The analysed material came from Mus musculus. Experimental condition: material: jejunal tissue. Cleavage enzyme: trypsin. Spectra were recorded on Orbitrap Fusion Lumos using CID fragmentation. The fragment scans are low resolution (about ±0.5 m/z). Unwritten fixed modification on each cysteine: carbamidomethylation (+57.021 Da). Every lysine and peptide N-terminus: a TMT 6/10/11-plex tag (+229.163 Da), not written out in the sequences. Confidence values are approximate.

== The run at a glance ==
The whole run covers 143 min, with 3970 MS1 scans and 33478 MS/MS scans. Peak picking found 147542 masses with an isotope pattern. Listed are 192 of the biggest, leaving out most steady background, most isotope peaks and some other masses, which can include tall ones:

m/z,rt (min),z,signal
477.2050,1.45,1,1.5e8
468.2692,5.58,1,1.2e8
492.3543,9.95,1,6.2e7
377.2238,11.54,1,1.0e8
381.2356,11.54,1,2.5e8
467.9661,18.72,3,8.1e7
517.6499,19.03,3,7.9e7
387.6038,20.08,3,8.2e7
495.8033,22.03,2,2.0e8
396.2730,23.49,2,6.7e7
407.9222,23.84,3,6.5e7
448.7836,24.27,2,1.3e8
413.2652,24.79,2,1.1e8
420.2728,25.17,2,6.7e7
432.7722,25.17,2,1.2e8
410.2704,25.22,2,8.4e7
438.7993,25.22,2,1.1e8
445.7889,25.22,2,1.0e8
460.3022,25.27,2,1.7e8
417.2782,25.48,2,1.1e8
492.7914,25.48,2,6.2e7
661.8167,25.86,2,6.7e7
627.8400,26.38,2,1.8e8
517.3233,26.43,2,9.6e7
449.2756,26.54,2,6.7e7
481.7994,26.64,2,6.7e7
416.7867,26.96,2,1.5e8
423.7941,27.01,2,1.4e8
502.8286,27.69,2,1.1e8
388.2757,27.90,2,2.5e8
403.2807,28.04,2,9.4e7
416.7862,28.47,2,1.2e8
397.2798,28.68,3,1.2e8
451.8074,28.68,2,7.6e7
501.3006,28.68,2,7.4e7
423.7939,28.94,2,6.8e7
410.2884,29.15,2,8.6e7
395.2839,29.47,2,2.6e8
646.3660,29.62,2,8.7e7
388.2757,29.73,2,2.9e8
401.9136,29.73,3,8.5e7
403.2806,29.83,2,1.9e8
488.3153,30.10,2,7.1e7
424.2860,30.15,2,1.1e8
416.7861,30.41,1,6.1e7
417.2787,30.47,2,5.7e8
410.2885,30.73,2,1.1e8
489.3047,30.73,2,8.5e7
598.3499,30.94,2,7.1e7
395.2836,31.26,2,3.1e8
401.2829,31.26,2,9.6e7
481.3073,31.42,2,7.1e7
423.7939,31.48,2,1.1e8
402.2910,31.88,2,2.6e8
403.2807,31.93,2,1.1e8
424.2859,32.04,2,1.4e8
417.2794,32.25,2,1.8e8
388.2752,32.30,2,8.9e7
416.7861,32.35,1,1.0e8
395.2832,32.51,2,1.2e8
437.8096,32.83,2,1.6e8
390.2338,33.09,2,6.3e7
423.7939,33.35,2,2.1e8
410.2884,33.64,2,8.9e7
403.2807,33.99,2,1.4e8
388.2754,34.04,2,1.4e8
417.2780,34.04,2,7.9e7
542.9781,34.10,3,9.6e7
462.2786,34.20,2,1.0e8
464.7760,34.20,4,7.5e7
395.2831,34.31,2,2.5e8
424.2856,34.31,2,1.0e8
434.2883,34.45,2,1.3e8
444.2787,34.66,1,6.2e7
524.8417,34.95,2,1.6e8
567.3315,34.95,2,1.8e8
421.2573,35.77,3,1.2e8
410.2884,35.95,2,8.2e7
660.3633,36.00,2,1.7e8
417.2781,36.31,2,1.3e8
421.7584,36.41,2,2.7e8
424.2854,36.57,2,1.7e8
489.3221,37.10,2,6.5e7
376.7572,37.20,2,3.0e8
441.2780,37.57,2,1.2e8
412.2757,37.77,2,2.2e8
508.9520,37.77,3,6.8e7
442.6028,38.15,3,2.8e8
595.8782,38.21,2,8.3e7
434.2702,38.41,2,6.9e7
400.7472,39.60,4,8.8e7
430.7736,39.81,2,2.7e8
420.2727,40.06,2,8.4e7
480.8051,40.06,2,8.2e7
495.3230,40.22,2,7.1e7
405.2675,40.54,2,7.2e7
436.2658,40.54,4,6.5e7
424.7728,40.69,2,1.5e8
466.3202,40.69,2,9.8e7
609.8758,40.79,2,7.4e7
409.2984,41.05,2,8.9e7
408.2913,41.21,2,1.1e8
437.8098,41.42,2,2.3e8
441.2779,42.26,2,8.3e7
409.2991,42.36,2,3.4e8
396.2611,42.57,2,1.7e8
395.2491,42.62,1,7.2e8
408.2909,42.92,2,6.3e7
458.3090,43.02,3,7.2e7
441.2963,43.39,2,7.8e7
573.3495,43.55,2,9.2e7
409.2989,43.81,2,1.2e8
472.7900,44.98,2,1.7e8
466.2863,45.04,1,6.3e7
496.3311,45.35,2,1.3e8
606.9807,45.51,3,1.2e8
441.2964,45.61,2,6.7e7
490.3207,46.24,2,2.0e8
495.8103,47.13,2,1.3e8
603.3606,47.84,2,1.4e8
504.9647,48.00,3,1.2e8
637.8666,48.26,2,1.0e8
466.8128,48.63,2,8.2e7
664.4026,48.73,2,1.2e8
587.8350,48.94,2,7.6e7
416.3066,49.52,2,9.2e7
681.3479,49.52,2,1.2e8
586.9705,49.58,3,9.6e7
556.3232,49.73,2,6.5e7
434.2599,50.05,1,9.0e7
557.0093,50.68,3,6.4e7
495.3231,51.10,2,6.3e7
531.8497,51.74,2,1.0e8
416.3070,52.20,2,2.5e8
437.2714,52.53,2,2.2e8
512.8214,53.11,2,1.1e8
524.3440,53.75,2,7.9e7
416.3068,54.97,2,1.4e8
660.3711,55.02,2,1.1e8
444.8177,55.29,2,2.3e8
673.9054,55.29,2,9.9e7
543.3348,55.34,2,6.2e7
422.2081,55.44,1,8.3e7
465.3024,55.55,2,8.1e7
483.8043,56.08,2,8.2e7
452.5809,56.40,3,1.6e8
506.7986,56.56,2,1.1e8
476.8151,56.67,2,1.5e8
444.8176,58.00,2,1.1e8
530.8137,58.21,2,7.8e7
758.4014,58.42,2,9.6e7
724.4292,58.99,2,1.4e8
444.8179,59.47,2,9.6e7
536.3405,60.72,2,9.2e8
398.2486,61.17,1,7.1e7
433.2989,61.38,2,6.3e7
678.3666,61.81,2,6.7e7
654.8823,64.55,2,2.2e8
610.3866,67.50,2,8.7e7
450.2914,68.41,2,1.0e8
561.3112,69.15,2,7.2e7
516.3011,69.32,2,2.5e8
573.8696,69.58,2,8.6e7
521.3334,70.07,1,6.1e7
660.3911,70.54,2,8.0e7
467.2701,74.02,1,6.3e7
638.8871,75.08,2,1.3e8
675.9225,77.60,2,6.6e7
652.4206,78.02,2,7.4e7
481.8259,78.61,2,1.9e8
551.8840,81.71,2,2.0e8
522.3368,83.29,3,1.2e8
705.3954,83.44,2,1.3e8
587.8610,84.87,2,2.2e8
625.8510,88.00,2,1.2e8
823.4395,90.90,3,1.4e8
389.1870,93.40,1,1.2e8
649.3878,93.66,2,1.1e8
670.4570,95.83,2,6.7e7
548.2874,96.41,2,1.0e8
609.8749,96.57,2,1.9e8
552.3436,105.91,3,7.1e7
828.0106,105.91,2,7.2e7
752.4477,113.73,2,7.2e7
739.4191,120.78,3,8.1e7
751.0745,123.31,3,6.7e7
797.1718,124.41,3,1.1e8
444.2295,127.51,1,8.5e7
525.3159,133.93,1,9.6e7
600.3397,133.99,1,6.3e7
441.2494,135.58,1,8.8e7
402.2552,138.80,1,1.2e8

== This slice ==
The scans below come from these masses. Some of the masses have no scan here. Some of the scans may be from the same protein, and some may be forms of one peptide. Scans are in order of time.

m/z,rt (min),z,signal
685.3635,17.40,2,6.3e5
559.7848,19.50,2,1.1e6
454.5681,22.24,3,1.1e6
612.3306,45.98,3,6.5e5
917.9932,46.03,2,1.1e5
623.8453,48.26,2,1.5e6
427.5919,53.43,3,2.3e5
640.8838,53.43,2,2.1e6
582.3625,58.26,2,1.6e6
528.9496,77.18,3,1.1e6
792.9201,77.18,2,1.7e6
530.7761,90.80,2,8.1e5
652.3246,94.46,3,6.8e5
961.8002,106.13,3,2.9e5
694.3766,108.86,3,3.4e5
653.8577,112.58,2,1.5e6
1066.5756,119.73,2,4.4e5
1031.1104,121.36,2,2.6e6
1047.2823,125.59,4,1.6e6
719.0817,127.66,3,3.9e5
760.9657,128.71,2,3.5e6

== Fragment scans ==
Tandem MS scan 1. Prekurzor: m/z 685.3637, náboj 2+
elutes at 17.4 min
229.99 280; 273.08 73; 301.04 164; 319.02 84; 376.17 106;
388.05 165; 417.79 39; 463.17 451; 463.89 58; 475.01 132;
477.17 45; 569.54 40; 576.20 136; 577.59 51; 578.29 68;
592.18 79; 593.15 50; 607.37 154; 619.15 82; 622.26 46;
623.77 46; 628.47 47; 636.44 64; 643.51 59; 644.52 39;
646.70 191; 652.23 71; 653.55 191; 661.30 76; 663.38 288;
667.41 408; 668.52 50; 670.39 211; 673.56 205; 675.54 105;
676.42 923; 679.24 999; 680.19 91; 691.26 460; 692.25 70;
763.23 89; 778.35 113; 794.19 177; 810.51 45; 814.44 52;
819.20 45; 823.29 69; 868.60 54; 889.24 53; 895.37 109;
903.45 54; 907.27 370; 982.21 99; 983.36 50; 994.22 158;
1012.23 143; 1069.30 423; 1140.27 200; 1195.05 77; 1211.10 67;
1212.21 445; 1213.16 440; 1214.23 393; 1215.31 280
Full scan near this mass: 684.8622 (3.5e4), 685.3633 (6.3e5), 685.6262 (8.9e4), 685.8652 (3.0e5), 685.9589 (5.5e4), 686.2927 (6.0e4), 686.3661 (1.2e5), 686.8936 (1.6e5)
Top candidate: ASSTDSESK
Est. probability: 99%
Marked peaks: 273.08 -> a(1), 301.04 -> b(1), 376.17 -> y(1), 388.05 -> b(2), 463.17 -> y(2), 475.01 -> b(3), 576.20 -> b(4), 592.18 -> y(3), 661.30 -> y(4)-H2O, 676.42 -> prec-H2O²⁺, 679.24 -> y(4), 680.19 -> y(4)+i, 691.26 -> b(5), 692.25 -> b(5)+i, 778.35 -> b(6), 794.19 -> y(5), 889.24 -> b(7)-H2O, 895.37 -> y(6), 907.27 -> b(7), 982.21 -> y(7), 983.36 -> y(7)+i, 994.22 -> b(8), 1069.30 -> y(8)

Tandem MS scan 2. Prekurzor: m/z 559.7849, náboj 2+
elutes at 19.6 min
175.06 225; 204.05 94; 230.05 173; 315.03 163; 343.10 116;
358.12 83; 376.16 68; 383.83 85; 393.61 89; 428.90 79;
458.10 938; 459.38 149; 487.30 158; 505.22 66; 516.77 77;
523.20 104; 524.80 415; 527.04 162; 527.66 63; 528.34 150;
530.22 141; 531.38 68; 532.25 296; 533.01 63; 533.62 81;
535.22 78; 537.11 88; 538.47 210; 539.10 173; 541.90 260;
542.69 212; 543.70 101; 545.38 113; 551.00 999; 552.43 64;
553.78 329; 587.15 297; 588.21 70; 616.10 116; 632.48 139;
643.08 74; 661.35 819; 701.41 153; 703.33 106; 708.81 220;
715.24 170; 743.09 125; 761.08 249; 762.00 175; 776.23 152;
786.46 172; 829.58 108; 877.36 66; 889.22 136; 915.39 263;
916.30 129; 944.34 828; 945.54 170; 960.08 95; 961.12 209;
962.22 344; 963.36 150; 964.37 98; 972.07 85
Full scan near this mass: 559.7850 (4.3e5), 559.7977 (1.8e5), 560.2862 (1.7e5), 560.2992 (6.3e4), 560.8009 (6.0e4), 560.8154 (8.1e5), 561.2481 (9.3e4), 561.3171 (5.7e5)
Top candidate: IDENQDR
Est. probability: 99%
Marked peaks: 175.06 -> y(1), 343.10 -> b(1), 458.10 -> b(2), 532.25 -> y(4), 551.00 -> prec-H2O²⁺, 587.15 -> b(3), 588.21 -> b(3)+i, 643.08 -> y(5)-H2O, 661.35 -> y(5), 701.41 -> b(4), 776.23 -> y(6), 944.34 -> b(6), 945.54 -> b(6)+i

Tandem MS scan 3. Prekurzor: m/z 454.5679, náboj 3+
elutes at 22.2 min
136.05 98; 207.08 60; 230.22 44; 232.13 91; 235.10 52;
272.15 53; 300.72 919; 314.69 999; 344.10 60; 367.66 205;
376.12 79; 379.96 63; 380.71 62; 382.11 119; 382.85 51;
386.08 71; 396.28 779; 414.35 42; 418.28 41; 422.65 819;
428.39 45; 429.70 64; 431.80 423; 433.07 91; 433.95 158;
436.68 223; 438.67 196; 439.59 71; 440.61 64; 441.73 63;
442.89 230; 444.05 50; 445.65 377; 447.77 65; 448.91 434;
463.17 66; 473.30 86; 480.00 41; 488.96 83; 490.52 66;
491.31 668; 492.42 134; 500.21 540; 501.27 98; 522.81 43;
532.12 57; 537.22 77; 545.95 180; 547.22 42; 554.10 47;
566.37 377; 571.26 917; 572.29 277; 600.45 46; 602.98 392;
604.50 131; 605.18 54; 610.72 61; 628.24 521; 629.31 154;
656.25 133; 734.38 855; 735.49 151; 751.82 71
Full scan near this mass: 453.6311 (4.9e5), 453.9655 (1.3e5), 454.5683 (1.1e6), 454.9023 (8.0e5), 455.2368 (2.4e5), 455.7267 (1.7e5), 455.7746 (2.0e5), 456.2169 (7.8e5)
Top candidate: NFHYANNPR
Est. probability: 99%
Marked peaks: 136.05 -> Y immonium, 272.15 -> y(2), 314.69 -> b(3)²⁺, 344.10 -> b(1), 367.66 -> y(6)²⁺, 386.08 -> y(3), 396.28 -> b(4)²⁺, 431.80 -> b(5)²⁺, 436.68 -> y(7)²⁺, 448.91 -> prec-H2O³⁺, 463.17 -> a(2), 473.30 -> b(2)-H2O, 488.96 -> b(6)²⁺, 491.31 -> b(2), 492.42 -> b(2)+i, 500.21 -> y(4), 501.27 -> y(4)+i, 545.95 -> b(7)²⁺, 571.26 -> y(5), 572.29 -> y(5)+i, 628.24 -> b(3), 629.31 -> b(3)+i, 734.38 -> y(6), 735.49 -> y(6)+i

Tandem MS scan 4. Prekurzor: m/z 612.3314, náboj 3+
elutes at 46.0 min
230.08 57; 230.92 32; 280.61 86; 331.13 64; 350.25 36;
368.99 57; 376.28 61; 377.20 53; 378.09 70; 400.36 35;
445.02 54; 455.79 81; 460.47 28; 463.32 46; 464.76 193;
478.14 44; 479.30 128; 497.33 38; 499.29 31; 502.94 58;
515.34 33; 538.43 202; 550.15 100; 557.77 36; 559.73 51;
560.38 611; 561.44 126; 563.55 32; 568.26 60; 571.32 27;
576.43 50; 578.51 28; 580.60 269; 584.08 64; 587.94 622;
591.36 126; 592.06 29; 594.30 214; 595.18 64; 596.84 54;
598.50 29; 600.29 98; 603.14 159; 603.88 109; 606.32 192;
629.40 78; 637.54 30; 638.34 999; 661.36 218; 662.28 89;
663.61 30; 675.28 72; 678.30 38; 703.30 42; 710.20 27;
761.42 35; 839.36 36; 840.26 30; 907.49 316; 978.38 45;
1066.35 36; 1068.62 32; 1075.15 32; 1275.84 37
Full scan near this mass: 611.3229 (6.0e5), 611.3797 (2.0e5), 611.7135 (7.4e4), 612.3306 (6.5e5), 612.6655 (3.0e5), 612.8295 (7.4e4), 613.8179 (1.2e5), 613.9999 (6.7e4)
Top candidate: ETDSSSAPAVTPSK
Est. probability: 99%
Marked peaks: 280.61 -> y(3)²⁺, 376.28 -> y(1), 455.79 -> y(7)-H2O²⁺, 463.32 -> y(2), 464.76 -> y(7)²⁺, 502.94 -> b(8)²⁺, 538.43 -> b(9)²⁺, 560.38 -> y(3), 561.44 -> y(3)+i, 587.94 -> b(10)²⁺, 606.32 -> prec-H2O³⁺, 638.34 -> b(11)²⁺, 661.36 -> y(4), 907.49 -> b(7)

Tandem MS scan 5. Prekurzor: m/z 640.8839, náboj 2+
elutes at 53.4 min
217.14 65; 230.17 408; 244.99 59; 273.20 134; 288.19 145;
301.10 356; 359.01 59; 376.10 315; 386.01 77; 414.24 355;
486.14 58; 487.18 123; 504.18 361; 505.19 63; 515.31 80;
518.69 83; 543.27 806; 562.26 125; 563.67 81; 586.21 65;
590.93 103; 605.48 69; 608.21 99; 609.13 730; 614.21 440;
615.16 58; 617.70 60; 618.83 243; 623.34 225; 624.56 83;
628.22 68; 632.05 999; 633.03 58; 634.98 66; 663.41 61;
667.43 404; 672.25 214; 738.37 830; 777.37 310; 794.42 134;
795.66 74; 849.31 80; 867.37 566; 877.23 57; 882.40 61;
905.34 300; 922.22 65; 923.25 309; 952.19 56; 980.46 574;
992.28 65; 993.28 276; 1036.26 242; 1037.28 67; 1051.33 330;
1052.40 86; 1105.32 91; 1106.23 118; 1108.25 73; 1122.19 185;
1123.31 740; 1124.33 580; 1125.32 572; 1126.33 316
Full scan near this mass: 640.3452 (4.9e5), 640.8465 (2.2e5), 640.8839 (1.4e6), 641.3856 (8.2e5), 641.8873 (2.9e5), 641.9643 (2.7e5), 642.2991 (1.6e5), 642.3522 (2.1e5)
Top candidate: ALEAYQK
Est. probability: 99%
Marked peaks: 273.20 -> a(1), 301.10 -> b(1), 376.10 -> y(1), 414.24 -> b(2), 486.14 -> y(2)-H2O, 487.18 -> y(2)-NH3, 504.18 -> y(2), 505.19 -> y(2)+i, 515.31 -> a(3), 543.27 -> b(3), 586.21 -> a(4), 614.21 -> b(4), 615.16 -> b(4)+i, 632.05 -> prec-H2O²⁺, 667.43 -> y(3), 738.37 -> y(4), 777.37 -> b(5), 849.31 -> y(5)-H2O, 867.37 -> y(5), 905.34 -> b(6), 980.46 -> y(6)

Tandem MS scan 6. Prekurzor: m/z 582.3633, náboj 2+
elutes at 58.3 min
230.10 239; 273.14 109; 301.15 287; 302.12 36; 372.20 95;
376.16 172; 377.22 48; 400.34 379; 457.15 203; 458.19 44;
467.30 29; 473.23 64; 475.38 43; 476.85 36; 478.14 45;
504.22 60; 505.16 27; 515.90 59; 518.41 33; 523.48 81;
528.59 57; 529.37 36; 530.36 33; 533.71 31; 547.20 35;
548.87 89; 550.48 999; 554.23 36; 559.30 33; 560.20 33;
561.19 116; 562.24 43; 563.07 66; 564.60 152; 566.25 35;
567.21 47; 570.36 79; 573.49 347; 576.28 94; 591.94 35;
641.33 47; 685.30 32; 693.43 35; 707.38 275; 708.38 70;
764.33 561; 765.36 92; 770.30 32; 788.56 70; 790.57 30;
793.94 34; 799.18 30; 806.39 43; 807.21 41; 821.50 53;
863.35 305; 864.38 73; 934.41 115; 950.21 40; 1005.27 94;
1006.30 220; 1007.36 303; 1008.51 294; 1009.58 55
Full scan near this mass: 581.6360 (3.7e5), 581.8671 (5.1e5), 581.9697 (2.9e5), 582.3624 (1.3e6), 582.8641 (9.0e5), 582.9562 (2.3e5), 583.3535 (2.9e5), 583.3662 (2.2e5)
Top candidate: AVGPSFK
Est. probability: 95%
Marked peaks: 273.14 -> a(1), 301.15 -> b(1), 372.20 -> a(2), 376.16 -> y(1), 377.22 -> y(1)+i, 400.34 -> b(2), 457.15 -> b(3), 458.19 -> b(3)+i, 523.48 -> y(2), 554.23 -> b(4), 573.49 -> prec-H2O²⁺, 641.33 -> b(5), 707.38 -> y(4), 708.38 -> y(4)+i, 764.33 -> y(5), 765.36 -> y(5)+i, 770.30 -> b(6)-H2O, 788.56 -> b(6), 863.35 -> y(6), 864.38 -> y(6)+i

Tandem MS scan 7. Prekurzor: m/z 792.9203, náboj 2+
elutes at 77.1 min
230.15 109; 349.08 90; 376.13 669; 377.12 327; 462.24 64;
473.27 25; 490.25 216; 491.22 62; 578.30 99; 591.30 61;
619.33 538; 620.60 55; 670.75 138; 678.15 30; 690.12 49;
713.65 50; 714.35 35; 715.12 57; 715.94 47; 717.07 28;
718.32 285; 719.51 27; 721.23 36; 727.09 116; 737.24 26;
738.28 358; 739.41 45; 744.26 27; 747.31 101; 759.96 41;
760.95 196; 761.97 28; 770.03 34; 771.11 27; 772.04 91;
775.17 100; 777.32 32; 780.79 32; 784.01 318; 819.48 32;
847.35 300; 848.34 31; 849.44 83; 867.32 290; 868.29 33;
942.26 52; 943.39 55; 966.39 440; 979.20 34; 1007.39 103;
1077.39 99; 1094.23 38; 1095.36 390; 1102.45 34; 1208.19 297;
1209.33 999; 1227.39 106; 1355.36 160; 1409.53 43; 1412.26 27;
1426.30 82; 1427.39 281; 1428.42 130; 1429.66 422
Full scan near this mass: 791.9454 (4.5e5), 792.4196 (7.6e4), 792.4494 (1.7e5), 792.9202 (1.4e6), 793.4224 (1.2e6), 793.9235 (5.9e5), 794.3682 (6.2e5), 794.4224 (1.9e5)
Top candidate: FIEVECSDK
Est. probability: 99%
Marked peaks: 349.08 -> a(1), 376.13 -> y(1), 462.24 -> a(2), 490.25 -> b(2), 491.22 -> y(2), 578.30 -> y(3), 591.30 -> a(3), 619.33 -> b(3), 718.32 -> b(4), 719.51 -> b(4)+i, 721.23 -> y(4)-NH3, 738.28 -> y(4), 739.41 -> y(4)+i, 784.01 -> prec-H2O²⁺, 847.35 -> b(5), 848.34 -> b(5)+i, 867.32 -> y(5), 868.29 -> y(5)+i, 966.39 -> y(6), 1007.39 -> b(6), 1077.39 -> y(7)-H2O, 1095.36 -> y(7), 1209.33 -> b(8)

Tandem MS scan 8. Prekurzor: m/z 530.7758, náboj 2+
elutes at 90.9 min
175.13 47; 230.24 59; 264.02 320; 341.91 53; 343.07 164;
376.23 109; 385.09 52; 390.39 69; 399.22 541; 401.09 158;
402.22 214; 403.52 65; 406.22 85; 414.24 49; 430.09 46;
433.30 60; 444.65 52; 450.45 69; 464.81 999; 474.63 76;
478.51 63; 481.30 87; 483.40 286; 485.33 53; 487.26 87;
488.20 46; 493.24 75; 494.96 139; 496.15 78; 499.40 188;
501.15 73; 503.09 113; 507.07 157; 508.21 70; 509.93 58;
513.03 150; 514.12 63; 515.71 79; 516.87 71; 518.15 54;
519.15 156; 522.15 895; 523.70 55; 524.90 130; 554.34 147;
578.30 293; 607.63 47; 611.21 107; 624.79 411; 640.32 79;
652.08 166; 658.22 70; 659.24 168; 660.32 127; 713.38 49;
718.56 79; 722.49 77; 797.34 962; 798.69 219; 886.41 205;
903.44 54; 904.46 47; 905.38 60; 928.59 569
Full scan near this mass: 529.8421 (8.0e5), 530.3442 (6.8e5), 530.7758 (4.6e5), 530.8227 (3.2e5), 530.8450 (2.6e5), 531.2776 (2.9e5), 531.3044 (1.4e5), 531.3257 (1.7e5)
Top candidate: GPVAGWMN
Est. probability: 98%
Marked peaks: 264.02 -> y(2), 483.40 -> b(3), 507.07 -> y(4), 508.21 -> y(4)+i, 522.15 -> prec-H2O²⁺, 554.34 -> b(4), 578.30 -> y(5), 611.21 -> b(5), 797.34 -> b(6), 928.59 -> b(7)

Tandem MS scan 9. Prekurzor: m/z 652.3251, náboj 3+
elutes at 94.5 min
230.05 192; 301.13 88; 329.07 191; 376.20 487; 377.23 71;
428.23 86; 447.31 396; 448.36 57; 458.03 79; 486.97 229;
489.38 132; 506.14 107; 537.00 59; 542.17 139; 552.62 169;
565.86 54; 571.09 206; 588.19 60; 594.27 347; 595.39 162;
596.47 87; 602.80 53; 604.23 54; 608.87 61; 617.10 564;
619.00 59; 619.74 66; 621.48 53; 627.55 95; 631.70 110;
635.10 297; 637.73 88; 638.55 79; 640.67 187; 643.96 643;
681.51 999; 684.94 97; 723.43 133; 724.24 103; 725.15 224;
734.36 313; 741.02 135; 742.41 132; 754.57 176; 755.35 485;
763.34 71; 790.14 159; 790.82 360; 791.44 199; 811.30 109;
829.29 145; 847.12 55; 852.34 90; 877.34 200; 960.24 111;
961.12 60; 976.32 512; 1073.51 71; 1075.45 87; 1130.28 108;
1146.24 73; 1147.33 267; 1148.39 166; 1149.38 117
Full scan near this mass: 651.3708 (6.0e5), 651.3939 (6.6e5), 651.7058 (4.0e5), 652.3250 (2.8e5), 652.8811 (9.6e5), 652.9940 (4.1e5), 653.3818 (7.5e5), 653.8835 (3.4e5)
Top candidate: DHIDFDMEEFAK
Est. probability: 99%
Marked peaks: 376.20 -> y(1), 377.23 -> y(1)+i, 447.31 -> y(2), 448.36 -> y(2)+i, 486.97 -> b(6)²⁺, 552.62 -> b(7)²⁺, 594.27 -> y(3), 617.10 -> b(8)²⁺, 681.51 -> b(9)²⁺, 723.43 -> y(4), 790.82 -> b(11)²⁺, 852.34 -> y(5)

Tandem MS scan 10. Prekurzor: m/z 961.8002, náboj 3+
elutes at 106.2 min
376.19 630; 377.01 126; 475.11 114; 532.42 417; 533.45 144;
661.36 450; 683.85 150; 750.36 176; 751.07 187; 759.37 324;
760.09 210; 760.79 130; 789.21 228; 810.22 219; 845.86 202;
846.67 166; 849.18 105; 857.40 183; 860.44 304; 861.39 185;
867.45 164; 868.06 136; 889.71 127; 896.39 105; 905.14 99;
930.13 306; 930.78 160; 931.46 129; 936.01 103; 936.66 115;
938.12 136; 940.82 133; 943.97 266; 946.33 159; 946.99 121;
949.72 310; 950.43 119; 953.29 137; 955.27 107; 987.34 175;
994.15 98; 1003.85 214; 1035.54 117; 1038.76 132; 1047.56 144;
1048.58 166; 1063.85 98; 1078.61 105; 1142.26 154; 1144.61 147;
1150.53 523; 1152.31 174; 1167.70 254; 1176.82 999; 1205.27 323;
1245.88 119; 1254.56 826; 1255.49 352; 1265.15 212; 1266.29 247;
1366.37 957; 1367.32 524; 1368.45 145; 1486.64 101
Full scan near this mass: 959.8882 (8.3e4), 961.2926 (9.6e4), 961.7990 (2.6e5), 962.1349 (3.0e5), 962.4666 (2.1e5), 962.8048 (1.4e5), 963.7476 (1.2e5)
Top candidate: WNYDQDVDTPNLDSMAQEGVK
Est. probability: 99%
Marked peaks: 376.19 -> y(1), 377.01 -> y(1)+i, 475.11 -> y(2), 532.42 -> y(3), 533.45 -> y(3)+i, 661.36 -> y(4), 759.37 -> y(12)²⁺, 789.21 -> y(5) or b(11)²⁺, 810.22 -> y(13)²⁺, 845.86 -> b(12)²⁺, 860.44 -> y(6), 861.39 -> y(6)+i, 867.45 -> y(14)²⁺, 946.99 -> b(14)²⁺, 1038.76 -> y(17)²⁺ or b(16)-H2O²⁺, 1078.61 -> y(8), 1150.53 -> b(7), 1176.82 -> b(18)²⁺, 1205.27 -> b(19)²⁺, 1254.56 -> b(20)²⁺, 1366.37 -> b(9), 1367.32 -> b(9)+i

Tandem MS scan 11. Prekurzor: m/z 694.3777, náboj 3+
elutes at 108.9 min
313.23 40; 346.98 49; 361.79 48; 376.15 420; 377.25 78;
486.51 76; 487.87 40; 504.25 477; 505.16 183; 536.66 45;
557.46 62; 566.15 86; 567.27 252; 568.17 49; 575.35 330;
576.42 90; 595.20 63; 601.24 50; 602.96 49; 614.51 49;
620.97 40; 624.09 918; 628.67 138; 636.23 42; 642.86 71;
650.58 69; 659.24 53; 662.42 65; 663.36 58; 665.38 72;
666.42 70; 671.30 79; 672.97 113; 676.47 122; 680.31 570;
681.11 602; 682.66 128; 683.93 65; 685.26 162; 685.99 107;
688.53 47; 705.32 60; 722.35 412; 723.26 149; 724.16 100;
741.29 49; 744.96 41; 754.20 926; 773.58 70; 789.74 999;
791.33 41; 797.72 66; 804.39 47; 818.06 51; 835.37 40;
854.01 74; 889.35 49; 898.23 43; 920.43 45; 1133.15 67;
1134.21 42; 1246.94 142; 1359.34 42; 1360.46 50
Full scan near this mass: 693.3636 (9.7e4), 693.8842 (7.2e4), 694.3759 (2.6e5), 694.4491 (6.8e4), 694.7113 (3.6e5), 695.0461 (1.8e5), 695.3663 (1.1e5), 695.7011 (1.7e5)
Top candidate: ESGSEGLDELIFAQK
Est. probability: 99%
Marked peaks: 361.79 -> y(4)²⁺, 376.15 -> y(1), 377.25 -> y(1)+i, 504.25 -> y(2), 505.16 -> y(2)+i, 567.27 -> b(9)²⁺, 575.35 -> y(3), 576.42 -> y(3)+i, 624.09 -> b(10)²⁺, 672.97 -> y(10)-H2O²⁺, 680.31 -> b(11)²⁺, 705.32 -> y(4)-NH3, 722.35 -> y(4), 723.26 -> y(4)+i, 754.20 -> b(12)²⁺, 789.74 -> y(12)²⁺ or b(13)²⁺, 835.37 -> y(5), 889.35 -> b(7)

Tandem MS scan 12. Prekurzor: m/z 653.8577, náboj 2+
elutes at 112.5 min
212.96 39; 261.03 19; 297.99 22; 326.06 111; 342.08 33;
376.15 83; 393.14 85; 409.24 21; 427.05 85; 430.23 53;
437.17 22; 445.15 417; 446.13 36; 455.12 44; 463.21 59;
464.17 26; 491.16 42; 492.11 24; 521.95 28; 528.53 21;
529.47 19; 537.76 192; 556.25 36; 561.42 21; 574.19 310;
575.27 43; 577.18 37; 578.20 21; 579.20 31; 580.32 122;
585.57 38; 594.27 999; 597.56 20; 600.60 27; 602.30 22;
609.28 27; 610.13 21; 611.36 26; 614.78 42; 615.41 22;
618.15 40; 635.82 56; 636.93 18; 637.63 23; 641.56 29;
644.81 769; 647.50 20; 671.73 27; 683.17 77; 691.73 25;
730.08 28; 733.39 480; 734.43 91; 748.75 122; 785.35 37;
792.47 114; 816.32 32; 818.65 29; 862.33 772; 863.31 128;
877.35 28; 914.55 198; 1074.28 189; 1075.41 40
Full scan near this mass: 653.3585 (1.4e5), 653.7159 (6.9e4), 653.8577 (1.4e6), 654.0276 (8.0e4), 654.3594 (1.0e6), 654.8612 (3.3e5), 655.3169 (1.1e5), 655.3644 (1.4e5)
Top candidate: TVFGVEPDLT
Est. probability: 98%
Marked peaks: 430.23 -> b(2), 445.15 -> y(4), 446.13 -> y(4)+i, 556.25 -> y(5)-H2O, 574.19 -> y(5), 575.27 -> y(5)+i, 644.81 -> prec-H2O²⁺, 733.39 -> b(5), 734.43 -> b(5)+i, 862.33 -> b(6), 863.31 -> b(6)+i, 877.35 -> y(8)

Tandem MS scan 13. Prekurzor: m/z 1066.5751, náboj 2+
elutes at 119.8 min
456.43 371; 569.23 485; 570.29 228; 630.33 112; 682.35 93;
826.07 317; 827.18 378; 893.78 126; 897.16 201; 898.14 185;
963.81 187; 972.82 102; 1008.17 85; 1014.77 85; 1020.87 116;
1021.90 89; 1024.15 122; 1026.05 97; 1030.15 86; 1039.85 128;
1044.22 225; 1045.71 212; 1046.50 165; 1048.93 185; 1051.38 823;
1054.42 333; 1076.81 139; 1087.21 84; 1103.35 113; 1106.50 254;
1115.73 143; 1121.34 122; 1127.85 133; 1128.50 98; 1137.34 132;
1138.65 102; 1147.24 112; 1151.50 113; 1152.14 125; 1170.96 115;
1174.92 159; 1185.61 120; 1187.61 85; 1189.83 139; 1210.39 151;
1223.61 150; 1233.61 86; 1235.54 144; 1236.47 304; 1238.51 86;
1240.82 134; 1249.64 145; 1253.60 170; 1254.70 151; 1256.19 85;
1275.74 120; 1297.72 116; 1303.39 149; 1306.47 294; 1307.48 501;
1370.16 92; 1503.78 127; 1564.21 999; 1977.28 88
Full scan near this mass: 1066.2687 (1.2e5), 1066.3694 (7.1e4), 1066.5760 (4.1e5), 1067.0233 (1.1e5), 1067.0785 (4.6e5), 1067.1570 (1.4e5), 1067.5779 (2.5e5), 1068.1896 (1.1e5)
Top candidate: unassigned

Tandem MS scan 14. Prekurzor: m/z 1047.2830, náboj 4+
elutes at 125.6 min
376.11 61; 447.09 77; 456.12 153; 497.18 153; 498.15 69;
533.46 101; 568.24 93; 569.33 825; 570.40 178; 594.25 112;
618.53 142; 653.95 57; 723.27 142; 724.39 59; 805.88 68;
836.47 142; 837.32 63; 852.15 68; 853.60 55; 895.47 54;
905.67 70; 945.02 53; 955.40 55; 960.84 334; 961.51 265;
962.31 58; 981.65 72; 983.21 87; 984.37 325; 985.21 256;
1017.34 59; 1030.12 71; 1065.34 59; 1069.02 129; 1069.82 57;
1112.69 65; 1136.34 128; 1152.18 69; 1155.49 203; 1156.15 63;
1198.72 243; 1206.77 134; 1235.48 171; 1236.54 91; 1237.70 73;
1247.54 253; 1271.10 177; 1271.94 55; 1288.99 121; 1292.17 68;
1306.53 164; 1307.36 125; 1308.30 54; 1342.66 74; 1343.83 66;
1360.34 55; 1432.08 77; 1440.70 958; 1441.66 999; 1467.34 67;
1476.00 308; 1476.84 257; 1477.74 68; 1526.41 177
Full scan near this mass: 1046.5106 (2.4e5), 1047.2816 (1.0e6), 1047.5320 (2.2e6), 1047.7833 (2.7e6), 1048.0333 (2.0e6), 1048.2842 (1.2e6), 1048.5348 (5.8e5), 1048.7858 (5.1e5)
Against scan 9, this peptide measures about 2231.15 Da heavier. Recurring here: that scan's y(1), y(2), y(3) and y(5).
Top candidate: ILIPGINDAVAPVTDEEHALYDHIDFDMEEFAK
Est. probability: 99%
Marked peaks: 376.11 -> y(1), 447.09 -> y(2), 456.12 -> b(2), 569.33 -> b(3), 570.40 -> b(3)+i, 594.25 -> y(3), 723.27 -> y(4) or b(5), 805.88 -> y(11)²⁺, 836.47 -> b(6), 837.32 -> b(6)+i, 852.15 -> y(5), 895.47 -> y(20)³⁺, 945.02 -> y(13)²⁺, 960.84 -> y(22)³⁺, 983.21 -> y(6), 984.37 -> y(23)³⁺, 1065.34 -> b(8), 1136.34 -> b(9), 1206.77 -> y(30)³⁺, 1235.48 -> b(10), 1236.54 -> b(10)+i, 1271.10 -> b(32)³⁺, 1288.99 -> b(22)²⁺, 1292.17 -> y(19)²⁺, 1306.53 -> b(11), 1307.36 -> b(11)+i, 1360.34 -> y(9), 1440.70 -> y(22)²⁺, 1476.00 -> y(23)²⁺

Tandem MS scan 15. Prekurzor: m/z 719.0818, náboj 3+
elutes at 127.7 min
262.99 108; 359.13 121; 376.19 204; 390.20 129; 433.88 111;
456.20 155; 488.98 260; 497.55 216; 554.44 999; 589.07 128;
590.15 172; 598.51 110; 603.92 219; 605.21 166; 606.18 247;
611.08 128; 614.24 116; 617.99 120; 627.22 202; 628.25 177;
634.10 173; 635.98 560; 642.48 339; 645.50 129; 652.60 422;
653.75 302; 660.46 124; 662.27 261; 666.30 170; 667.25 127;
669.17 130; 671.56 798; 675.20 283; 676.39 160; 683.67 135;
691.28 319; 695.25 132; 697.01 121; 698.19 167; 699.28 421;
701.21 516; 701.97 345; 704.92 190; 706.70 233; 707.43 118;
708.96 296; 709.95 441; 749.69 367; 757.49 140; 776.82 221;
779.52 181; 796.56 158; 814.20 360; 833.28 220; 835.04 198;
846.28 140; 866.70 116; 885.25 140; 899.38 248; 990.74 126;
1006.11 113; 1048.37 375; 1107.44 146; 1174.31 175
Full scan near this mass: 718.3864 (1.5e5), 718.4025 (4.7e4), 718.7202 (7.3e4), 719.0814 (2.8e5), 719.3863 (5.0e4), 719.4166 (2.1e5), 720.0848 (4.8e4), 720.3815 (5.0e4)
Top candidate: LLPILSQIYADGPGEALR
Est. probability: 99%
Marked peaks: 359.13 -> y(3), 456.20 -> b(2), 554.44 -> b(8)²⁺, 635.98 -> b(9)²⁺, 642.48 -> y(6), 645.50 -> y(12)²⁺, 666.30 -> b(4), 671.56 -> b(10)²⁺, 699.28 -> y(7), 757.49 -> b(12)²⁺, 779.52 -> b(5), 814.20 -> y(8), 885.25 -> y(9), 1048.37 -> y(10), 1107.44 -> b(8)

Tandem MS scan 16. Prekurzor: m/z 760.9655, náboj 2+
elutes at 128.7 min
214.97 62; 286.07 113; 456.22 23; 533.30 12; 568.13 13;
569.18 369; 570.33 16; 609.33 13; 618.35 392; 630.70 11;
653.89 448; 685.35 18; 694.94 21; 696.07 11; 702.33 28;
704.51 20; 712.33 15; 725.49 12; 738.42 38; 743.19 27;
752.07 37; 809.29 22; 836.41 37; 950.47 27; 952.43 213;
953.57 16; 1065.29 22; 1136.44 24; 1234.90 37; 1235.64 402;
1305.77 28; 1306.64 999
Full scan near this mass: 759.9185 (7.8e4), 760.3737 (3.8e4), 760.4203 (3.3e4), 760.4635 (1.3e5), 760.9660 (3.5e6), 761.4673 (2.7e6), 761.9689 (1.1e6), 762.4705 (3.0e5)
Against scan 14, the neutral mass is about 2665.19 Da lighter. Shared peaks include scan 14's b(3), b(6), b(9), b(10) and b(11).
Top candidate: ILIPGINDAVAPV
Est. probability: 99%
Marked peaks: 214.97 -> y(2), 286.07 -> y(3), 569.18 -> b(3), 570.33 -> b(3)+i, 752.07 -> prec-H2O²⁺, 836.41 -> b(6), 950.47 -> b(7), 952.43 -> y(10), 953.57 -> y(10)+i, 1136.44 -> b(9), 1235.64 -> b(10), 1306.64 -> b(11)

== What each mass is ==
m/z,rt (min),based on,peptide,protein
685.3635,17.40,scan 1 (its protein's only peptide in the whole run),ASSTDSESK,Ppp1r14d (rests on one peptide)
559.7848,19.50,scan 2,IDENQDR,Cndp2
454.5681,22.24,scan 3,NFHYANNPR,Enpp7
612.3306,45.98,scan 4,ETDSSSAPAVTPSK,Usp14
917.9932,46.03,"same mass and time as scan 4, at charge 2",ETDSSSAPAVTPSK,Usp14
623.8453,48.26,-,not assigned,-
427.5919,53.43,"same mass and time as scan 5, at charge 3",ALEAYQK,Cndp2
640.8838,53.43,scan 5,ALEAYQK,Cndp2
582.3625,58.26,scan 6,AVGPSFK,Enpp7
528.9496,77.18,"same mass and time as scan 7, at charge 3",FIEVECSDK,Cndp2
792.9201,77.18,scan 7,FIEVECSDK,Cndp2
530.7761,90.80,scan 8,GPVAGWMN,Cndp2
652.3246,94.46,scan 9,DHIDFDMEEFAK,Cndp2
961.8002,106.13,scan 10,WNYDQDVDTPNLDSMAQEGVK,Enpp7
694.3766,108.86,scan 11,ESGSEGLDELIFAQK,Cndp2
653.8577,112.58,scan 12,TVFGVEPDLT,Cndp2
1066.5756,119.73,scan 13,not assigned,-
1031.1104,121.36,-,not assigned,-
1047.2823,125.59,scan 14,ILIPGINDAVAPVTDEEHALYDHIDFDMEEFAK,Cndp2
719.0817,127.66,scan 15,LLPILSQIYADGPGEALR,Ddx3x
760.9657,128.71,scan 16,ILIPGINDAVAPV,Cndp2

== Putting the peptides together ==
- Scans 2, 5, 7, 8, 9, 11, 12, 14 and 16: 9 peptides of Cytosolic non-specific dipeptidase (Cndp2, Q9D1A2). These scans cover residues 11-17, 135-149, 167-181, 217-225, 257-289 and 403-412 of its 475 residues.
- Scans 3, 6 and 10: 3 peptides of Ectonucleotide pyrophosphatase/phosphodiesterase family member 7 (Enpp7, Q3TIW9). These scans cover residues 40-60, 315-323 and 365-371 of its 439 residues.